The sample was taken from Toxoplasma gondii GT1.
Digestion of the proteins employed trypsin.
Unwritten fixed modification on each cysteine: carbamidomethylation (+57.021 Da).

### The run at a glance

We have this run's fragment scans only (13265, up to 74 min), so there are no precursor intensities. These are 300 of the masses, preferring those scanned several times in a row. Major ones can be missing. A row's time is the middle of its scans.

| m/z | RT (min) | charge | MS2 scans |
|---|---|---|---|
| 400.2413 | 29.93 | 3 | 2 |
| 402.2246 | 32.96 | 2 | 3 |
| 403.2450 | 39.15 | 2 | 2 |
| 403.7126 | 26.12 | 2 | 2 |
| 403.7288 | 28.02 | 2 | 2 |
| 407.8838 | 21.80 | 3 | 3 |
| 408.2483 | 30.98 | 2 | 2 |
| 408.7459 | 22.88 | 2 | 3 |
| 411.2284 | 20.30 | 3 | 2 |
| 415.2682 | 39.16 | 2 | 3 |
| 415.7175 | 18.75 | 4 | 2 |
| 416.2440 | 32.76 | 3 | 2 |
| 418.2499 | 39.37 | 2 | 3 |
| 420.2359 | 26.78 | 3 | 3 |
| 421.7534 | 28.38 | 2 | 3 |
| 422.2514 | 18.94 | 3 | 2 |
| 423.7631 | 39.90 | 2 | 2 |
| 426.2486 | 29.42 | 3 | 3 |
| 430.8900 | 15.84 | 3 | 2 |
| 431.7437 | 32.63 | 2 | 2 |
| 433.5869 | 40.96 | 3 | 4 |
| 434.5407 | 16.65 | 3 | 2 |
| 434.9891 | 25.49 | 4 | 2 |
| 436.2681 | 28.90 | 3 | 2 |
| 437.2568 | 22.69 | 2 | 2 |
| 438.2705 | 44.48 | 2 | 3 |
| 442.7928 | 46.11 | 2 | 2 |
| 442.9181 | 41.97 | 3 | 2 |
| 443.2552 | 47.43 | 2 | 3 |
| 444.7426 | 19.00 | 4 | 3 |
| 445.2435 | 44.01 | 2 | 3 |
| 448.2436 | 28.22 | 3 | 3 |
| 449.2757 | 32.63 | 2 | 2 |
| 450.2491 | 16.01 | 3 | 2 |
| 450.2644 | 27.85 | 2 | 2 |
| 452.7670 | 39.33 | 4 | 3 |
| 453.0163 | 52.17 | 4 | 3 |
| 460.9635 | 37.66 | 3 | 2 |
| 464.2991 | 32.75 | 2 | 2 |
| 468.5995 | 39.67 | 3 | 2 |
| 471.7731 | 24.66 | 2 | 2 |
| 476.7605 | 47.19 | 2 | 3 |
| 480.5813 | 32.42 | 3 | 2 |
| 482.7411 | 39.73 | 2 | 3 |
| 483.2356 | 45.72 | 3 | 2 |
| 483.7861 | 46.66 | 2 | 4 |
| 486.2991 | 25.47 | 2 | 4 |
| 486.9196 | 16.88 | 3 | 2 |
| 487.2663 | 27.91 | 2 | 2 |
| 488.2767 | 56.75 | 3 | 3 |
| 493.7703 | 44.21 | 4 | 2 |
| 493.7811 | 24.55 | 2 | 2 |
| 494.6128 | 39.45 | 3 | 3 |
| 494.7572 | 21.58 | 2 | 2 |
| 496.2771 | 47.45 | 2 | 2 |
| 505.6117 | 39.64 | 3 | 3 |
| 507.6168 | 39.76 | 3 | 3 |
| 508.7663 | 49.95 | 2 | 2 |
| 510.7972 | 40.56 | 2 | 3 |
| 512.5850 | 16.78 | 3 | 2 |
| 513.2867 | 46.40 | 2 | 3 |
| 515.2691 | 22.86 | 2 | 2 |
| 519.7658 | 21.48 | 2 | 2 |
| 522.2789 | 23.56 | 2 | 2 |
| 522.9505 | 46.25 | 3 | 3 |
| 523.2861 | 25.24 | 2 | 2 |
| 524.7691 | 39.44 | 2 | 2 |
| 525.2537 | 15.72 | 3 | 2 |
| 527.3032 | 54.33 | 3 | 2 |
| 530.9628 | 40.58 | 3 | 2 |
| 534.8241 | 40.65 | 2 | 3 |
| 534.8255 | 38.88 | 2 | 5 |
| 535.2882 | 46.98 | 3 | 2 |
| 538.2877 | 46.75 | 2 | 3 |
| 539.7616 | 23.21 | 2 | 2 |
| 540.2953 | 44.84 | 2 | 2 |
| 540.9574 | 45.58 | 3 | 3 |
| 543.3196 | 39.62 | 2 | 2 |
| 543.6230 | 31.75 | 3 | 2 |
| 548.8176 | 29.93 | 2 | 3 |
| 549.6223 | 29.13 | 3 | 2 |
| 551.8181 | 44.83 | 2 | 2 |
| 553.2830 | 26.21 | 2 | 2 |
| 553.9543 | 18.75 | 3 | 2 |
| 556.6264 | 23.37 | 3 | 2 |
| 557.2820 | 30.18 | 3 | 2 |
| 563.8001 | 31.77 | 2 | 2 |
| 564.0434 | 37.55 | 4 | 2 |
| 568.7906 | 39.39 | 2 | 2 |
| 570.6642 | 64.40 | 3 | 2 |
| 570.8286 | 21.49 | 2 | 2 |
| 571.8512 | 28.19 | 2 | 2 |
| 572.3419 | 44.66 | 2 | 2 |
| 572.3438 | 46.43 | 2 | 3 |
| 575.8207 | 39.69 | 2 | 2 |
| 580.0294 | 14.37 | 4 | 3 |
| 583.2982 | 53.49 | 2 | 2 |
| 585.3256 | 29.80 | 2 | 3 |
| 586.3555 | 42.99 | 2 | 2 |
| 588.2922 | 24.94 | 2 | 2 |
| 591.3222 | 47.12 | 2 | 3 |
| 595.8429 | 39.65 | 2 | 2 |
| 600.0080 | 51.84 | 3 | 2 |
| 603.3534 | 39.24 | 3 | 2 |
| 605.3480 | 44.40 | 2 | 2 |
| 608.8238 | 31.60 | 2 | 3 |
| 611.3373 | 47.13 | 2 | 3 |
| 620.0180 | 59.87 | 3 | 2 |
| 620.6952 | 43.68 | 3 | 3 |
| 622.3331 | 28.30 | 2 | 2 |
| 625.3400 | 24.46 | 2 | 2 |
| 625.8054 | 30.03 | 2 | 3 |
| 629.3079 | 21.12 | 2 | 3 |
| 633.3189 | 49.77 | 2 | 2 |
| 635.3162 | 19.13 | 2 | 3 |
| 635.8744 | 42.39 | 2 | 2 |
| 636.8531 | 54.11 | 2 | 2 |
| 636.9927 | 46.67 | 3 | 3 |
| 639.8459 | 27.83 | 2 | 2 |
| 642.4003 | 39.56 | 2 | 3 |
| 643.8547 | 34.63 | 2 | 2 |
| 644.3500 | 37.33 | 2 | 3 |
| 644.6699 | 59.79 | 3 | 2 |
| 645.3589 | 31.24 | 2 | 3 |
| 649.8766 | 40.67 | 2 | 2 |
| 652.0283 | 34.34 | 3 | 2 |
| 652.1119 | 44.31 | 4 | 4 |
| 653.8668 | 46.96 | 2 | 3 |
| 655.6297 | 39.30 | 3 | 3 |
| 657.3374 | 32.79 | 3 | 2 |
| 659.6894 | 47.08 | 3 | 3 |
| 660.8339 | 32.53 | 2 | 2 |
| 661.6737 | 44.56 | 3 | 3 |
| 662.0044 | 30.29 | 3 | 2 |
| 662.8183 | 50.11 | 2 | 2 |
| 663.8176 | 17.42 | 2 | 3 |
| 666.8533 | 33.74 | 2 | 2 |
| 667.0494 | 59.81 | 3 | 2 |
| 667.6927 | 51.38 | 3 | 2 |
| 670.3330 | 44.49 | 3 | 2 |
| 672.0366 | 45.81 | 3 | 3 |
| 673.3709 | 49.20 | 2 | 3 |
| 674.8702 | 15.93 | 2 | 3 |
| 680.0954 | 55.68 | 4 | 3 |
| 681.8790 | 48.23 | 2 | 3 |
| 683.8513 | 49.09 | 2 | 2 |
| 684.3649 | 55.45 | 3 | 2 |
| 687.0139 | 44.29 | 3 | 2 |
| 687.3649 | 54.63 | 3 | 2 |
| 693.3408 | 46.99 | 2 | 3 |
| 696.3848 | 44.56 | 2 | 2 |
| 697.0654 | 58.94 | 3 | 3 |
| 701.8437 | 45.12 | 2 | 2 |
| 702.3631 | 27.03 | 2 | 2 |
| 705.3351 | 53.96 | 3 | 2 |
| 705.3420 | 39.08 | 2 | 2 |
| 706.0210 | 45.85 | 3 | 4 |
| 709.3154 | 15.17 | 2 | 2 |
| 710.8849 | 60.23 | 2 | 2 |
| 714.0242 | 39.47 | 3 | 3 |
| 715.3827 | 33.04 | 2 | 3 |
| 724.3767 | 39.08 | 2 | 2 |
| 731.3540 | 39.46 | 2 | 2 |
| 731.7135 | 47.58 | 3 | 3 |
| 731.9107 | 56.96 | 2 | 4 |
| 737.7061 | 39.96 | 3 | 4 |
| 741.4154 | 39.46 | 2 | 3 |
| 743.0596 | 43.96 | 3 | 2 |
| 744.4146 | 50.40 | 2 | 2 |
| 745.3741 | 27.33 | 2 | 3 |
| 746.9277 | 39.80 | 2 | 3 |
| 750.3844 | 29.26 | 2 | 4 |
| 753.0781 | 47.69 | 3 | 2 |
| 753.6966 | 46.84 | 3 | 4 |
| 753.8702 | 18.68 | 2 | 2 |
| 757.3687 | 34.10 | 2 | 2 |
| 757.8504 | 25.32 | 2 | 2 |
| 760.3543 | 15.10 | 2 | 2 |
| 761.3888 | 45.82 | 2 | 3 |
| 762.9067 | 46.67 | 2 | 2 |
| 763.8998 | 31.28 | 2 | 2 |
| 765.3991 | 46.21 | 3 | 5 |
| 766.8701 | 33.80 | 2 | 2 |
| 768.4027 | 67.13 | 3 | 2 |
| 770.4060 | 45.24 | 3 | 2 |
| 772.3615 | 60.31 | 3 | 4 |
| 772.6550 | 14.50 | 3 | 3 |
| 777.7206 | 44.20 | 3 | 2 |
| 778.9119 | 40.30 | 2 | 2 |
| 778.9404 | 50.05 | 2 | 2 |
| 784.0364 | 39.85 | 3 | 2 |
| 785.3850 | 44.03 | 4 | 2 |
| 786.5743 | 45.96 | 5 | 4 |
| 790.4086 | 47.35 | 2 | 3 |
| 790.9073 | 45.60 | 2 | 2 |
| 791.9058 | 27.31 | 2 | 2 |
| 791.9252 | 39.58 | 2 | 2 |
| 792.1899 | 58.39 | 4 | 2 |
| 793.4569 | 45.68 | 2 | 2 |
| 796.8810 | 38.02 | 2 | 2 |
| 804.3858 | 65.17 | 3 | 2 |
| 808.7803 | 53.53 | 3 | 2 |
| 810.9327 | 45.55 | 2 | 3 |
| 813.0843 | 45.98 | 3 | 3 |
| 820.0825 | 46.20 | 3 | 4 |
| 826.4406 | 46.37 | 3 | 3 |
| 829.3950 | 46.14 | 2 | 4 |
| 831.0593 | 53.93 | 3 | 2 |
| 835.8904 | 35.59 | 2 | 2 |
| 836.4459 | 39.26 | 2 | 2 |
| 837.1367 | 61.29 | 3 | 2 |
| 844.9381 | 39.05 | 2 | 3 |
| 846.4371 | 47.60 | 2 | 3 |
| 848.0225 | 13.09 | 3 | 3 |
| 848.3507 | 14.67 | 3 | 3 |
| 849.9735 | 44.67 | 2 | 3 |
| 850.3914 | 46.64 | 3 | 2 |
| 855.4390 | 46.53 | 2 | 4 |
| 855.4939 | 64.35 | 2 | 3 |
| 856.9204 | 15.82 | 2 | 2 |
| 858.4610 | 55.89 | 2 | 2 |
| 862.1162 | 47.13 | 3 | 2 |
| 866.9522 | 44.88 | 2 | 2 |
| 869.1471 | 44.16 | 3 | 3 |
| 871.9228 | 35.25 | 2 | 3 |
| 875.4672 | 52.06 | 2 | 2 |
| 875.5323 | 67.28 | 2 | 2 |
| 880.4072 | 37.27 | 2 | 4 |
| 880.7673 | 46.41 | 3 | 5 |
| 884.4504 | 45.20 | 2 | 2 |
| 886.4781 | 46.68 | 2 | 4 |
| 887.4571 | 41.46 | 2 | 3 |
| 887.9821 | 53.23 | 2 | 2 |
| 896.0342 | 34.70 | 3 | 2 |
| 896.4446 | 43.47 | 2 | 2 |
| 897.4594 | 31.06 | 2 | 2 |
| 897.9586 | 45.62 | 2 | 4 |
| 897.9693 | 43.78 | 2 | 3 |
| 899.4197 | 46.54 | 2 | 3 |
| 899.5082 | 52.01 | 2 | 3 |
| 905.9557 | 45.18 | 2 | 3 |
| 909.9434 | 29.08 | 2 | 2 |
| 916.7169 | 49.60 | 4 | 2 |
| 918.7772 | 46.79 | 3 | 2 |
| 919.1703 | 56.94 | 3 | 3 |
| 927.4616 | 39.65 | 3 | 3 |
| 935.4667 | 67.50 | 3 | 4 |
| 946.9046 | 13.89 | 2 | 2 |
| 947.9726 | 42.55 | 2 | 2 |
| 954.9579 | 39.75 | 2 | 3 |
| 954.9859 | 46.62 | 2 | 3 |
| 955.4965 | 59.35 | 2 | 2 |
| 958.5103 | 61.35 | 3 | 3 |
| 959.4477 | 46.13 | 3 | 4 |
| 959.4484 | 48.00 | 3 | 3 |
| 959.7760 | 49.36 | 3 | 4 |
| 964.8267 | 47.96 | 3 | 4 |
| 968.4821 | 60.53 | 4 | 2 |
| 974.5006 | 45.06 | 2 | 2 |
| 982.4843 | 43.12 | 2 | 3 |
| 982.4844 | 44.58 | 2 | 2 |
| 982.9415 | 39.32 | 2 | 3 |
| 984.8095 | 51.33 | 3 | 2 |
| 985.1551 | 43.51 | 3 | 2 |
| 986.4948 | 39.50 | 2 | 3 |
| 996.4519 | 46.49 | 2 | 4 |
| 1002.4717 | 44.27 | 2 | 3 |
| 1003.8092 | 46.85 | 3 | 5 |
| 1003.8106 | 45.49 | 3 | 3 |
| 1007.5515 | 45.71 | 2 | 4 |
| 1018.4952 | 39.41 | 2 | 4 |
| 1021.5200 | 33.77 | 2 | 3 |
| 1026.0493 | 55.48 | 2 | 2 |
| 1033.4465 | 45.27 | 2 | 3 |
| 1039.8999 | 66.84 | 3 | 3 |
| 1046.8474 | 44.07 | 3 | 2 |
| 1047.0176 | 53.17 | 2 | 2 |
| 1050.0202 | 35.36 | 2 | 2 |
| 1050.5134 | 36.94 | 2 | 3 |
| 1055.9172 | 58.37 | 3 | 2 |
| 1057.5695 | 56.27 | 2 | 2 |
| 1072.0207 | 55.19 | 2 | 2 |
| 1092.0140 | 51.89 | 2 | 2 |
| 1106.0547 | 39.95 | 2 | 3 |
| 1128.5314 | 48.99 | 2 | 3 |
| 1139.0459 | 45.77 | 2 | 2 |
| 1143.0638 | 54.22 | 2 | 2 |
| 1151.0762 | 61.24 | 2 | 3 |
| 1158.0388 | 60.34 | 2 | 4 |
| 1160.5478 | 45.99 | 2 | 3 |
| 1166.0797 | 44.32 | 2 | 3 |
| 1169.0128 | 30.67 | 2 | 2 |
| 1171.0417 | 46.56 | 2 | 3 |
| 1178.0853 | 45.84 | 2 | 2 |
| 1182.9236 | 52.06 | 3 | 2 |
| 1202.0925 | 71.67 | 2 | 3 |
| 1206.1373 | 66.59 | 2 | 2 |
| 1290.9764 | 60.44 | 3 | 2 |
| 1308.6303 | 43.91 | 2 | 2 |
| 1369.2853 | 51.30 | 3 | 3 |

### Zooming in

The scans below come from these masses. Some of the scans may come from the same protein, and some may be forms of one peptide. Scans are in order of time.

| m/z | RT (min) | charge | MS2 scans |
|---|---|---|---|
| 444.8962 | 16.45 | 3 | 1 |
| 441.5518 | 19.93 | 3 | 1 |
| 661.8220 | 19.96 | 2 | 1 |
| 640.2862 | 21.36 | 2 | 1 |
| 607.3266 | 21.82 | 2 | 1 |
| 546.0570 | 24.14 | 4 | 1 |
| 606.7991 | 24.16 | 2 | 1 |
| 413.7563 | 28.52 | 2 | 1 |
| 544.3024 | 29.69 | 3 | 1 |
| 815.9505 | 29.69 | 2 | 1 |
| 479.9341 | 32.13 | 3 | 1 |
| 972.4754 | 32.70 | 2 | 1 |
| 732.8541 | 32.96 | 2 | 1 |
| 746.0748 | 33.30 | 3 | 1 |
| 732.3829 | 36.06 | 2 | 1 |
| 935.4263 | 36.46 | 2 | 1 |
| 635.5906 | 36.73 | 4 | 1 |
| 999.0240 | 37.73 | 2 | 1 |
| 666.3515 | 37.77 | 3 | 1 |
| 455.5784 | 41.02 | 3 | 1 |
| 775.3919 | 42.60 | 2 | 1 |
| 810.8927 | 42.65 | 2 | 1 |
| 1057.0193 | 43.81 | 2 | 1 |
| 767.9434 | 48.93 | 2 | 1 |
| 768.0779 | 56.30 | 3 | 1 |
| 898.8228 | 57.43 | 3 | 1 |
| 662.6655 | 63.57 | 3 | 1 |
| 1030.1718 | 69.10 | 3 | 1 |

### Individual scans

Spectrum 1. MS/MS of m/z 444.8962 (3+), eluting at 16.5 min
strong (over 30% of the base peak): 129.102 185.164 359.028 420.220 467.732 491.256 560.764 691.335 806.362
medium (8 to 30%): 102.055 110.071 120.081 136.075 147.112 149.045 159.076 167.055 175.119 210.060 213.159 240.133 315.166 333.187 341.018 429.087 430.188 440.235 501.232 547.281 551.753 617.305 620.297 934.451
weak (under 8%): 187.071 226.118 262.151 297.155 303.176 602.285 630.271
Interpretation: VIGEKDAEASASR (prob. 99%)
Matched peaks:
175.12	y1
262.15	y2
333.19	y3
420.22	y4
491.26	y5
620.30	y6
691.34	y7
806.36	y8
934.45	y9
467.73	y9++
560.76	y11++
617.31	y12++
213.16	b2
602.29	y6-H2O
551.75	y11-H2O++
185.16	a2
159.08	int. AS
187.07	int. GE
297.16	int. GEK-H2O
315.17	int. GEK
102.06	Imm-E

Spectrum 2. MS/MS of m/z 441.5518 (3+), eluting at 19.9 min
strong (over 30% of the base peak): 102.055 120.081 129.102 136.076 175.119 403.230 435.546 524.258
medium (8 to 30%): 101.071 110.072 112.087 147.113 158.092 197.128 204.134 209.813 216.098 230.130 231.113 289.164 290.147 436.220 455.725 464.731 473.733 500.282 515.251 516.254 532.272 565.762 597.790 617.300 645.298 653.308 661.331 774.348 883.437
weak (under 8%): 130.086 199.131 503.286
Interpretation: QFTREEELDR (prob. 99%)
Matched peaks:
175.12	y1
290.15	y2
403.23	y3
532.27	y4
473.73	y7++
524.26	y8++
597.79	y9++
158.09	y1-NH3
515.25	y4-NH3
464.73	y7-H2O++
516.25	b4-NH3
645.30	b5-NH3
774.35	b6-NH3
565.76	b9-H2O++
101.07	a1
435.55	p-H2O+++
102.06	Imm-E
112.09	Imm-R-NH3
120.08	Imm-F

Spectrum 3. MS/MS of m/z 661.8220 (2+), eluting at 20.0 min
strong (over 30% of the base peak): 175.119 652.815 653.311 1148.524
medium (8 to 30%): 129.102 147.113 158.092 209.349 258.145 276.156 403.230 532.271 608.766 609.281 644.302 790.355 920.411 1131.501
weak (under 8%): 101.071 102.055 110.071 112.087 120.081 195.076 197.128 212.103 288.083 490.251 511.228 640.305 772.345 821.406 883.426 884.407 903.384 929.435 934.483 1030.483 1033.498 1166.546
Same neutral mass as scan 2, in a different charge state and at about the same time. The peaks in common include scan 2's y1, y3 and y4.
Interpretation: QFTREEELDR (prob. 99%)
Matched peaks:
175.12	y1
403.23	y3
532.27	y4
790.36	y6
920.41	b7
1033.50	b8
1148.52	b9
158.09	y1-NH3
772.35	y6-H2O
929.44	y7-NH3
1030.48	y8-NH3
903.38	b7-NH3
1131.50	b9-NH3
101.07	a1
652.82	p-H2O++
653.31	p-NH3++
102.06	Imm-E
112.09	Imm-R-NH3
120.08	Imm-F

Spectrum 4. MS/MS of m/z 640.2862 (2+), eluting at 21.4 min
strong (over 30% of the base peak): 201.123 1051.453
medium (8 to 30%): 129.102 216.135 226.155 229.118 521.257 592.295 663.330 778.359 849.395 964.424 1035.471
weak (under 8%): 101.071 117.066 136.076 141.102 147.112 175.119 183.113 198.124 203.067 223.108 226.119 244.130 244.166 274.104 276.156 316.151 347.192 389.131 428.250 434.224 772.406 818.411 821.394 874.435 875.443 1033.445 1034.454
Interpretation: DISDADAASSAEK (prob. 99%)
Matched peaks:
147.11	y1
276.16	y2
347.19	y3
434.22	y4
521.26	y5
592.30	y6
663.33	y7
778.36	y8
849.40	y9
964.42	y10
1051.45	y11
229.12	b2
316.15	b3
129.10	y1-H2O
1033.45	y11-H2O
201.12	a2
203.07	int. SD
274.10	int. SDA
389.13	int. SDAD
1034.45	y11-H2O 13C

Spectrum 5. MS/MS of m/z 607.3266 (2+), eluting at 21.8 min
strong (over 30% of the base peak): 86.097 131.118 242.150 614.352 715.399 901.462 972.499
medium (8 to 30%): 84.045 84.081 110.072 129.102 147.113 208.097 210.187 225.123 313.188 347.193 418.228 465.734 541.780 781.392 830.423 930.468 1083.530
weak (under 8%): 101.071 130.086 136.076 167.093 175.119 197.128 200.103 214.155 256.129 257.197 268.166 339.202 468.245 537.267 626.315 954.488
Interpretation: LQAADTPVAAEK (prob. 99%)
Matched peaks:
147.11	y1
347.19	y3
418.23	y4
614.35	y6
715.40	y7
830.42	y8
901.46	y9
972.50	y10
242.15	b2
313.19	b3
129.10	y1-H2O
130.09	y1-NH3
954.49	y10-H2O
1083.53	y11-NH3
541.78	y11-H2O++
225.12	b2-NH3
214.16	a2
197.13	int. PV
200.10	int. QA
268.17	int. PVA
339.20	int. PVAA
468.25	int. PVAAE
84.05	Imm-E-H2O
84.08	Imm-K-NH3
86.10	Imm-L/I
101.07	Imm-Q

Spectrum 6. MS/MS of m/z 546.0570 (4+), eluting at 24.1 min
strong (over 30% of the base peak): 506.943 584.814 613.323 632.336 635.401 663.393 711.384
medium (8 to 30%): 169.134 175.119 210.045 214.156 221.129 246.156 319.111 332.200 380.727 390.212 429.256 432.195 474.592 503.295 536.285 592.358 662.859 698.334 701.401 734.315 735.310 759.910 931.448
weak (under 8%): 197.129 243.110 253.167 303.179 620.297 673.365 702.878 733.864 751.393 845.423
Interpretation: LRPPAGAPPVGPGASSGANPVRR (prob. 90%)
Matched peaks:
175.12	y1
536.29	y11++
584.81	y12++
390.21	y12+++
613.32	y13++
662.86	y14++
711.38	y15++
474.59	y15+++
759.91	y16++
506.94	y16+++
592.36	b6
663.39	b7
332.20	b7++
380.73	b8++
429.26	b9++
702.88	y15-NH3++
751.39	y16-NH3++
253.17	b2-NH3
635.40	a7
169.13	int. PV-CO
197.13	int. PV
243.11	int. GAN

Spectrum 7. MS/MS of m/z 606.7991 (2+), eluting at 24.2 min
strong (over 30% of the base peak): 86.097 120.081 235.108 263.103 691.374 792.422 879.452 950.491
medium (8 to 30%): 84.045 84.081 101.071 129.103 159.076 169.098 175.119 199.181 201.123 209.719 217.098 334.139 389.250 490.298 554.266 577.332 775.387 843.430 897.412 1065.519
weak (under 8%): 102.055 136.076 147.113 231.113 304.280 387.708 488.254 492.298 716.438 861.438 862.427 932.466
Interpretation: FDASTNSTTLR (prob. 99%)
Matched peaks:
175.12	y1
389.25	y3
490.30	y4
577.33	y5
691.37	y6
792.42	y7
879.45	y8
950.49	y9
1065.52	y10
263.10	b2
334.14	b3
775.39	y7-NH3
387.71	y7-H2O++
861.44	y8-H2O
862.43	y8-NH3
235.11	a2
159.08	int. AS
86.10	Imm-L/I
120.08	Imm-F

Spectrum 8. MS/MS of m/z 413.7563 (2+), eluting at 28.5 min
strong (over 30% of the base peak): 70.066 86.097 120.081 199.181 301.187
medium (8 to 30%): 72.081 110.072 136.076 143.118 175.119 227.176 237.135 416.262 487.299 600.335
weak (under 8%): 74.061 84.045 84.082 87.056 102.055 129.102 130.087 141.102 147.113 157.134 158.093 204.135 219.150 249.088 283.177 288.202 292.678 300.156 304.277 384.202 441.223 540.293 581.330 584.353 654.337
Interpretation: no peptide assigned

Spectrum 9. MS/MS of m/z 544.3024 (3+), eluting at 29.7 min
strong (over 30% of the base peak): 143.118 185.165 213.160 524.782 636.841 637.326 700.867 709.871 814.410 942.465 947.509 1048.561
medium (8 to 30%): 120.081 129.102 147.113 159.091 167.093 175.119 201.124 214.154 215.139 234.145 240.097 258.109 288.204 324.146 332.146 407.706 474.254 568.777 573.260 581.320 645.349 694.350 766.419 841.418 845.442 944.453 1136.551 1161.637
Interpretation: VLEQLTGQRPQFSK (prob. 99%)
Matched peaks:
147.11	y1
234.15	y2
947.51	y8
474.25	y8++
1048.56	y9
524.78	y9++
1161.64	y10
581.32	y10++
645.35	y11++
709.87	y12++
766.42	y13++
213.16	b2
129.10	y1-H2O
636.84	y11-NH3++
700.87	y12-H2O++
185.17	a2
215.14	int. LT
240.10	int. EQ-H2O
258.11	int. EQ
120.08	Imm-F

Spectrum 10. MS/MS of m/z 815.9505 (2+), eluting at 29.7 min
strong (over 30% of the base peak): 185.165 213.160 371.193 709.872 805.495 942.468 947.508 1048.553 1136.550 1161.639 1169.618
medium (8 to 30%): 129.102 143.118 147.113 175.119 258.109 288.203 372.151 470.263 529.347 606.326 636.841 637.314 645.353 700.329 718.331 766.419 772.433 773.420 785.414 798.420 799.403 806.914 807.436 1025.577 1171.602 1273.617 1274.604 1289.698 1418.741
Same neutral mass as scan 9, in a different charge state and at about the same time. The peaks in common include that scan's b2, y1, y8, y9, y10, y11++, y12++ and y13++.
Interpretation: VLEQLTGQRPQFSK (prob. 99%)
Matched peaks:
147.11	y1
606.33	y5
947.51	y8
1048.55	y9
1161.64	y10
1289.70	y11
645.35	y11++
1418.74	y12
709.87	y12++
766.42	y13++
213.16	b2
470.26	b4
1025.58	b9
129.10	y1-H2O
636.84	y11-NH3++
185.17	a2
807.44	p-NH3++
258.11	int. EQ
371.19	int. LEQ

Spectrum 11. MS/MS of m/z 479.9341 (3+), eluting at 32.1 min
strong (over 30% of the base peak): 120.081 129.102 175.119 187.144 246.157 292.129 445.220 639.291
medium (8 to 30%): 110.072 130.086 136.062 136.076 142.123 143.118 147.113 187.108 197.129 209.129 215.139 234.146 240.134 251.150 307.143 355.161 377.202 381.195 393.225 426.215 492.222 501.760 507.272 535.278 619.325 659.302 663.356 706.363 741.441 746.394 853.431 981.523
Interpretation: LTIEKFDTITEK (prob. 99%)
Matched peaks:
147.11	y1
377.20	y3
706.36	y6
853.43	y7
981.52	y8
215.14	b2
129.10	y1-H2O
130.09	y1-NH3
197.13	b2-H2O
187.14	a2
120.08	Imm-F

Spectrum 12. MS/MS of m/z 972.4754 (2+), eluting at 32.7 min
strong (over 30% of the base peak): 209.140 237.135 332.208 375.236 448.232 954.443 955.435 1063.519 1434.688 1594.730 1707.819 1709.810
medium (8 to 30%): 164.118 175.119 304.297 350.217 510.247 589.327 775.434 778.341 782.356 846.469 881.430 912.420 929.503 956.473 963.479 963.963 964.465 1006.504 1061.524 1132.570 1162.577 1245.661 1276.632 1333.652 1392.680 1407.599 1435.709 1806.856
Interpretation: HVLCTGNVGCASVVDSLR (prob. 99%)
Matched peaks:
175.12	y1
375.24	y3
589.33	y5
775.43	y7
846.47	y8
1006.50	y9
1063.52	y10
1162.58	y11
1276.63	y12
1333.65	y13
1434.69	y14
1594.73	y15
1707.82	y16
1806.86	y17
237.14	b2
350.22	b3
510.25	b4
782.36	b7
881.43	b8
332.21	b3-H2O
209.14	a2
963.48	p-H2O++
963.96	p-NH3++
964.47	p-NH3++ 13C

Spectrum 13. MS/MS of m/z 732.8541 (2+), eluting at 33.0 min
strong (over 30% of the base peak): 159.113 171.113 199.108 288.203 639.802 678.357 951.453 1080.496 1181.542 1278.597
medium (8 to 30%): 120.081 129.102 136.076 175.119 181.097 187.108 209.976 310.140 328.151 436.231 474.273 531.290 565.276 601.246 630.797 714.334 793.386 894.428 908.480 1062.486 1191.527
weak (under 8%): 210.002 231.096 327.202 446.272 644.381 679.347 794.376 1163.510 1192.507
Interpretation: SVPTEGTDIENFR (prob. 99%)
Matched peaks:
175.12	y1
436.23	y3
565.28	y4
678.36	y5
793.39	y6
894.43	y7
951.45	y8
1080.50	y9
1181.54	y10
1278.60	y11
639.80	y11++
187.11	b2
1062.49	y9-H2O
630.80	y11-H2O++
159.11	a2
171.11	int. PT-CO
181.10	int. PT-H2O
199.11	int. PT
231.10	int. TE
310.14	int. PTE-H2O
328.15	int. PTE
601.25	int. PTEGTD
120.08	Imm-F

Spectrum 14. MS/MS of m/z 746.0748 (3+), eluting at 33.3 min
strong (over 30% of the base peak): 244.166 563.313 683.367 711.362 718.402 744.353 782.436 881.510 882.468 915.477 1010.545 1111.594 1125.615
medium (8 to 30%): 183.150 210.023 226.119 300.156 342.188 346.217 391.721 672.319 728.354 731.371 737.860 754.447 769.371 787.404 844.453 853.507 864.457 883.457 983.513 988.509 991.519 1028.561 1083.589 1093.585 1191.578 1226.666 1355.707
Interpretation: RPVVACVVETPLGEEDKLPK (prob. 90%)
Matched peaks:
244.17	y2
915.48	y8
1028.56	y9
1125.62	y10
563.31	y10++
1226.67	y11
1355.71	y12
683.37	b6
342.19	b6++
782.44	b7
391.72	b7++
881.51	b8
1010.55	b9
1111.59	b10
983.51	y18-NH3++
1093.59	b10-H2O
988.51	b18-NH3++
853.51	a8
300.16	int. LGE

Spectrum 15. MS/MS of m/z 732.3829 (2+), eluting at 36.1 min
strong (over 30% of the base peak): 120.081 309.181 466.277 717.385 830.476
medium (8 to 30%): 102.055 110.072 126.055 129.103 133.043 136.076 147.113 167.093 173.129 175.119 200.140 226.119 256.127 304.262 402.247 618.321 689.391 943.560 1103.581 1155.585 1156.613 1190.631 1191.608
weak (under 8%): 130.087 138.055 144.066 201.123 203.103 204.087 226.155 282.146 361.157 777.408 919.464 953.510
Interpretation: SSVSCLIVTDVQR (prob. 99%)
Matched peaks:
175.12	y1
402.25	y3
618.32	y5
717.39	y6
830.48	y7
943.56	y8
1103.58	y9
1190.63	y10
256.13	b3-H2O
361.16	int. SCL
133.04	Imm-C(cam)

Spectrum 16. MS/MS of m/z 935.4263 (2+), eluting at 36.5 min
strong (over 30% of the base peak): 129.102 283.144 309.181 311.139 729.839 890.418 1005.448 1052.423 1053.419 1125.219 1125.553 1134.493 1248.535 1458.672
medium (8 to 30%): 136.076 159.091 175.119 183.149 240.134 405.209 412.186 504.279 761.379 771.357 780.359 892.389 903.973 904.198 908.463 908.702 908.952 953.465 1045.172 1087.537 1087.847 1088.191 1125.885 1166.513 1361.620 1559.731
Interpretation: YFTPLNEDEQEVTER (prob. 99%)
Matched peaks:
175.12	y1
405.21	y3
504.28	y4
761.38	y6
890.42	y7
1005.45	y8
1134.49	y9
1248.54	y10
1361.62	y11
1458.67	y12
729.84	y12++
1559.73	y13
780.36	y13++
311.14	b2
412.19	b3
771.36	y13-H2O++
283.14	a2
136.08	Imm-Y

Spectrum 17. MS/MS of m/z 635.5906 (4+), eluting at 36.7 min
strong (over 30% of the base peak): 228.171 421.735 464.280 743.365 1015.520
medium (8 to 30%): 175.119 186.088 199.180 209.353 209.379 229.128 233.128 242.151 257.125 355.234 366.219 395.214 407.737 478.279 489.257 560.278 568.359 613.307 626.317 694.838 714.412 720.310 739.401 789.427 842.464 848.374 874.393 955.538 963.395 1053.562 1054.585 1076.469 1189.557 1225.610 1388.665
Interpretation: VGLIHGHQIVPYGDGGSLLHWQR (prob. 99%)
Matched peaks:
175.12	y1
489.26	y3
626.32	y4
739.40	y5
1053.56	y9
1225.61	y11
613.31	y11++
1388.67	y12
694.84	y12++
743.37	y13++
714.41	b7
842.46	b8
421.74	b8++
955.54	b9
478.28	b9++
242.15	int. QI

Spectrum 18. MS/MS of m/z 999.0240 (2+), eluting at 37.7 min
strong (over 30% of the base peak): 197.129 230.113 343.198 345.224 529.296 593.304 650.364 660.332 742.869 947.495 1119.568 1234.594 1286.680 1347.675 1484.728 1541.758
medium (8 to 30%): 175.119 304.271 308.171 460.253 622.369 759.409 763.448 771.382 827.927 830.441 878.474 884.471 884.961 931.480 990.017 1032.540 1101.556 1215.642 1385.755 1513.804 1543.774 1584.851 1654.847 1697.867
Interpretation: TQLLGHLDSTTAVAEDIGR (prob. 99%)
Matched peaks:
175.12	y1
345.22	y3
460.25	y4
660.33	y6
759.41	y7
830.44	y8
931.48	y9
1032.54	y10
1119.57	y11
1234.59	y12
1347.68	y13
1484.73	y14
742.87	y14++
1541.76	y15
771.38	y15++
1654.85	y16
827.93	y16++
884.47	y17++
230.11	b2
343.20	b3
650.36	b6
763.45	b7
878.47	b8
1101.56	y11-H2O
947.50	b9-H2O
622.37	a6
990.02	p-H2O++
308.17	int. LGH

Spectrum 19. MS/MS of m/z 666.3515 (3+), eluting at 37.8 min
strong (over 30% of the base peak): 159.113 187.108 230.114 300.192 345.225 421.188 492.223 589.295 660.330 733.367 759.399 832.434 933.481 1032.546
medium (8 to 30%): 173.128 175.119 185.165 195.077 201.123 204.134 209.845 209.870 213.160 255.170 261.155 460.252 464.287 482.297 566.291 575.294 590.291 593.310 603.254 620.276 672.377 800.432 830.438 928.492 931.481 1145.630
The same neutral mass as scan 18, in a different charge state and at about the same time. Recurring here: that scan's b2, y1, y3, y4, y6, y7, y8 and y9.
Interpretation: TQLLGHLDSTTAVAEDIGR (prob. 99%)
Matched peaks:
175.12	y1
345.23	y3
460.25	y4
589.30	y5
660.33	y6
759.40	y7
830.44	y8
931.48	y9
230.11	b2
575.29	b11-H2O++

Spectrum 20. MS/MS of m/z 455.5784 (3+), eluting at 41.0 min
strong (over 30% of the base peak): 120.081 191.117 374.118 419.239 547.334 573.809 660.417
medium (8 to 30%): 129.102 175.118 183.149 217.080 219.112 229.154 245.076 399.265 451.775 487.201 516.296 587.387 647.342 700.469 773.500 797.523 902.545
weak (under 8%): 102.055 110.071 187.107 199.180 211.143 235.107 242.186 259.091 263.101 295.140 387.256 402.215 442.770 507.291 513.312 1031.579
Interpretation: AFDEELLKPFR (prob. 99%)
Matched peaks:
175.12	y1
419.24	y3
547.33	y4
660.42	y5
773.50	y6
387.26	y6++
902.55	y7
451.78	y7++
1031.58	y8
516.30	y8++
573.81	y9++
647.34	y10++
219.11	b2
402.22	y3-NH3
442.77	y7-H2O++
507.29	y8-H2O++
191.12	a2
217.08	int. DE-CO
235.11	int. FD-CO
242.19	int. LK
245.08	int. DE
259.09	int. EE
263.10	int. FD
374.12	int. DEE
487.20	int. DEEL
102.06	Imm-E
120.08	Imm-F

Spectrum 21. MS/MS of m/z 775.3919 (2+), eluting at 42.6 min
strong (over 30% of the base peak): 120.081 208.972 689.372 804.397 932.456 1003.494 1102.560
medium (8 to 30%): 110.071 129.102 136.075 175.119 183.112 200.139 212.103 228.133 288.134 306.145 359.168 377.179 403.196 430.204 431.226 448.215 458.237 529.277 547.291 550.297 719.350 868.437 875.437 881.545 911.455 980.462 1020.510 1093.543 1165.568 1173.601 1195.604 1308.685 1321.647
Interpretation: no peptide assigned

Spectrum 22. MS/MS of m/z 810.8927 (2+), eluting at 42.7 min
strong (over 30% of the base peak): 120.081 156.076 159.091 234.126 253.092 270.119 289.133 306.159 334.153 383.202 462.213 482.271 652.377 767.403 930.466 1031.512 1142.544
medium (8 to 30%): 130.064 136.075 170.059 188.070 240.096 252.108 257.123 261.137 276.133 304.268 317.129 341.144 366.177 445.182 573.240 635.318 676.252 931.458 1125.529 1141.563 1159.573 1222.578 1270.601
Interpretation: WFQQTYDGIVLNH (prob. 99%)
Matched peaks:
156.08	y1
270.12	y2
383.20	y3
482.27	y4
652.38	y6
767.40	y7
930.47	y8
1031.51	y9
1159.57	y10
334.15	b2
462.21	b3
252.11	y2-H2O
253.09	y2-NH3
366.18	y3-NH3
1141.56	y10-H2O
1142.54	y10-NH3
1270.60	y11-NH3
635.32	y11-H2O++
445.18	b3-NH3
573.24	b4-NH3
306.16	a2
257.12	int. QQ
276.13	int. FQ
120.08	Imm-F
136.08	Imm-Y
159.09	Imm-W

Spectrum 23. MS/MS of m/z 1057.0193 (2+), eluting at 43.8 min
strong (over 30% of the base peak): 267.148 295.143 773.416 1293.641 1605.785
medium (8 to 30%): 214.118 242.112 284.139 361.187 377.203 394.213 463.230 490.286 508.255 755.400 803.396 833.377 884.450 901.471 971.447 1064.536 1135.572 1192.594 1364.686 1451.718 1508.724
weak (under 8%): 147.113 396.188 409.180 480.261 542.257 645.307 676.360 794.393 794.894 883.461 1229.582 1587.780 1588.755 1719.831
Interpretation: FFVNPGSATGAYQPWLTEK (prob. 99%)
Matched peaks:
147.11	y1
377.20	y3
490.29	y4
676.36	y5
773.42	y6
901.47	y7
1064.54	y8
1135.57	y9
1192.59	y10
1293.64	y11
1364.69	y12
1451.72	y13
1508.72	y14
1605.79	y15
803.40	y15++
1719.83	y16
295.14	b2
394.21	b3
508.26	b4
755.40	y6-H2O
883.46	y7-H2O
884.45	y7-NH3
1587.78	y15-H2O
1588.76	y15-NH3
794.39	y15-H2O++
794.89	y15-NH3++
645.31	b6-NH3
267.15	a2
480.26	a4
214.12	int. VN
242.11	int. PGS
284.14	int. PW
361.19	int. FVN

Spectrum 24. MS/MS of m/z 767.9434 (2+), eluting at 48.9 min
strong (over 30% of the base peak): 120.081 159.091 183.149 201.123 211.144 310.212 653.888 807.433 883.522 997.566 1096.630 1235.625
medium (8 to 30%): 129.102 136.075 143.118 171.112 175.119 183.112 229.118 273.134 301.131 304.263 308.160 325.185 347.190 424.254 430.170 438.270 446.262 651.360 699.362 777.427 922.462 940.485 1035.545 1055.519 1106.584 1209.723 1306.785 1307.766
Interpretation: EVPLVNPLNLVAEK (prob. 99%)
Matched peaks:
347.19	y3
446.26	y4
883.52	y8
997.57	y9
1096.63	y10
1209.72	y11
1306.79	y12
653.89	y12++
229.12	b2
129.10	y1-H2O
308.16	b3-H2O
201.12	a2
310.21	int. VPL
325.19	int. NPL
424.25	int. PLVN
438.27	int. PLNL

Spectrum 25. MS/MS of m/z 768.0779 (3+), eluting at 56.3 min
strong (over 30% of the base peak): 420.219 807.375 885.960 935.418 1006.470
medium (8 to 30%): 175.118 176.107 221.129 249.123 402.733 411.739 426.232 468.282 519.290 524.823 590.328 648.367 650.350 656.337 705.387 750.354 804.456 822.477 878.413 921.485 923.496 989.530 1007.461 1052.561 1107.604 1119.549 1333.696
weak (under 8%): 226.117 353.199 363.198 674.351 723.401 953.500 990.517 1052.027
Interpretation: FTPGASLPLSVLLAGAGCAVGSTR (prob. 99%)
Matched peaks:
175.12	y1
363.20	y3
420.22	y4
519.29	y5
590.33	y6
750.35	y7
807.38	y8
878.41	y9
1006.47	y11
1119.55	y12
249.12	b2
674.35	b7
656.34	b7-H2O
953.50	b10-H2O
221.13	a2
226.12	int. PGA
426.23	int. PGASL

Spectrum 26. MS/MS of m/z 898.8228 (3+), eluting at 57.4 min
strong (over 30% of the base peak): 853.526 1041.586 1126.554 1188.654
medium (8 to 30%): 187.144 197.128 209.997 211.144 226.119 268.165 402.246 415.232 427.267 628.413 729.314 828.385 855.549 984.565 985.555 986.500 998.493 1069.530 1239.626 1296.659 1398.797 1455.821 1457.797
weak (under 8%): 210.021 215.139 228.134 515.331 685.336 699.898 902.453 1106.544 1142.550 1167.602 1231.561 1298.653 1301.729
Interpretation: YLHDAEVAVAGLGPLFGMPQLINLR (prob. 99%)
Matched peaks:
402.25	y3
515.33	y4
628.41	y5
853.53	y7
427.27	y7++
984.57	y8
1041.59	y9
1188.65	y10
1301.73	y11
1398.80	y12
699.90	y12++
1455.82	y13
729.31	b6
828.39	b7
998.49	b9
1069.53	b10
1126.55	b11
1239.63	b12
1296.66	b13
211.14	int. PL
226.12	int. PQ
228.13	int. IN
268.17	int. LGP
415.23	int. GPLF

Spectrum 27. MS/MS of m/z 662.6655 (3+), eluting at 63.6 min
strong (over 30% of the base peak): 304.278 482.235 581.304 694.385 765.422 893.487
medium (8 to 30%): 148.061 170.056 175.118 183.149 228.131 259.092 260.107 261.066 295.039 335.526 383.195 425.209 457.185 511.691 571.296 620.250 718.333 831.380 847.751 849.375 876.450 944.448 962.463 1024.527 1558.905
Interpretation: SPDAVTFMLMQAIVGSYR (prob. 99%)
Matched peaks:
175.12	y1
425.21	y3
482.24	y4
581.30	y5
694.39	y6
765.42	y7
893.49	y8
1024.53	y9
718.33	b7
849.38	b8
962.46	b9
876.45	y8-NH3
831.38	b8-H2O
944.45	b9-H2O
260.11	int. MQ

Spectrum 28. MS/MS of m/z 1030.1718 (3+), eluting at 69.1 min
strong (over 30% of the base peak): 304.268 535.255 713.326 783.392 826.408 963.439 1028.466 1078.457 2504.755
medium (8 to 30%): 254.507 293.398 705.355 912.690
Interpretation: DIPQCVDILSDILLNSTIDEEAVQMEK (prob. 60%); something else (prob. 40%)
Matched peaks:
535.26	y4
705.36	y6
963.44	y8
1078.46	y9
713.33	b6

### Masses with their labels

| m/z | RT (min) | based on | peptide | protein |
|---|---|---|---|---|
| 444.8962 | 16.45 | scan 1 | VIGEKDAEASASR | Glycogen debranching enzyme (S7UWU6) |
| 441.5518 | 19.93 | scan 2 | QFTREEELDR | Putative eukaryotic translation initiation factor (S7W7S7) |
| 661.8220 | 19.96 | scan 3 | QFTREEELDR | Putative eukaryotic translation initiation factor (S7W7S7) |
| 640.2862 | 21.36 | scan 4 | DISDADAASSAEK | Vacuolar protein sorting-associated protein 29 (A0A125YRI2) |
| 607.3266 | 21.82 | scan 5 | LQAADTPVAAEK | Putative eukaryotic translation initiation factor (S7W7S7) |
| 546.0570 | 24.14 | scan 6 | LRPPAGAPPVGPGASSGANPVRR | Putative eukaryotic translation initiation factor (S7W7S7) |
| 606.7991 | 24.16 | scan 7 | FDASTNSTTLR | Glycogen debranching enzyme (S7UWU6) |
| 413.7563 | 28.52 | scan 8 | unknown | - |
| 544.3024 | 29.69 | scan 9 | VLEQLTGQRPQFSK | Ribosomal protein RPL11 (A0A125YTH4) |
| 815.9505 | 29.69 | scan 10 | VLEQLTGQRPQFSK | Ribosomal protein RPL11 (A0A125YTH4) |
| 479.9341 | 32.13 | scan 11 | LTIEKFDTITEK | Putative eukaryotic translation initiation factor (S7W7S7) |
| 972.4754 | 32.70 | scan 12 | HVLCTGNVGCASVVDSLR | Vacuolar protein sorting-associated protein 29 (A0A125YRI2) |
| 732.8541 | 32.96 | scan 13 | SVPTEGTDIENFR | Putative eukaryotic translation initiation factor (S7W7S7) |
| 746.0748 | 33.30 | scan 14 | RPVVACVVETPLGEEDKLPK | Glycogen debranching enzyme (S7UWU6) |
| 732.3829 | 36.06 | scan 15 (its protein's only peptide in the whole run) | SSVSCLIVTDVQR | nicotinamidase (S7UW84) (rests on one peptide) |
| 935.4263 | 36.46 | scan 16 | YFTPLNEDEQEVTER | Glycogen debranching enzyme (S7UWU6) |
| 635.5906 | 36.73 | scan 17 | VGLIHGHQIVPYGDGGSLLHWQR | Vacuolar protein sorting-associated protein 29 (A0A125YRI2) |
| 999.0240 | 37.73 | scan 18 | TQLLGHLDSTTAVAEDIGR | Putative peptidase M16 family potein (S7W617) |
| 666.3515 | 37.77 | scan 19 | TQLLGHLDSTTAVAEDIGR | Putative peptidase M16 family potein (S7W617) |
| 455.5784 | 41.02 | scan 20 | AFDEELLKPFR | Glycogen debranching enzyme (S7UWU6) |
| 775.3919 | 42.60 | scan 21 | unknown | - |
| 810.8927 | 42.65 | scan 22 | WFQQTYDGIVLNH | Ribosomal protein RPL11 (A0A125YTH4) |
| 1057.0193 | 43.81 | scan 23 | FFVNPGSATGAYQPWLTEK | Vacuolar protein sorting-associated protein 29 (A0A125YRI2) |
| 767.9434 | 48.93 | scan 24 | EVPLVNPLNLVAEK | Glycogen debranching enzyme (S7UWU6) |
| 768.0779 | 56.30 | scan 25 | FTPGASLPLSVLLAGAGCAVGSTR | Glycogen debranching enzyme (S7UWU6) |
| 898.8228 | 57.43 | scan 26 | YLHDAEVAVAGLGPLFGMPQLINLR | Putative peptidase M16 family potein (S7W617) |
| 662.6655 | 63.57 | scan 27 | SPDAVTFMLMQAIVGSYR | Putative peptidase M16 family potein (S7W617) |
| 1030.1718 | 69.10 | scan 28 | DIPQCVDILSDILLNSTIDEEAVQMEK (uncertain) | Putative peptidase M16 family potein (S7W617), if the peptide is right |

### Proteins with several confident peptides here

- Scans 1, 7, 14, 16, 20, 24 and 25: 7 peptides of Glycogen debranching enzyme (TGGT1_226910, S7UWU6). These scans cover residues 68-87, 131-143, 360-370, 499-513, 779-802, 827-840 and 1098-1108 of its 1882 residues.
- Scans 2, 3, 5, 6, 11 and 13: 5 peptides of Putative eukaryotic translation initiation factor (TGGT1_257350, S7W7S7). These scans cover residues 289-300, 495-504, 513-524, 570-582 and 802-824 of its 824 residues.
- Scans 4, 12, 17 and 23: 4 peptides of Vacuolar protein sorting-associated protein 29 (TGGT1_252490, A0A125YRI2). These scans cover residues 42-59, 91-113, 137-155 and 191-203 of its 203 residues.
- Scans 9, 10 and 22: 2 peptides of Ribosomal protein RPL11 (TGGT1_309820, A0A125YTH4). These scans cover residues 37-50 and 163-175 of its 175 residues.
- Scans 18, 19, 26 and 27: 3 peptides of Putative peptidase M16 family potein (TGGT1_236210, S7W617). These scans cover residues 321-338, 426-444 and 477-501 of its 509 residues. Scan 28 may belong here too.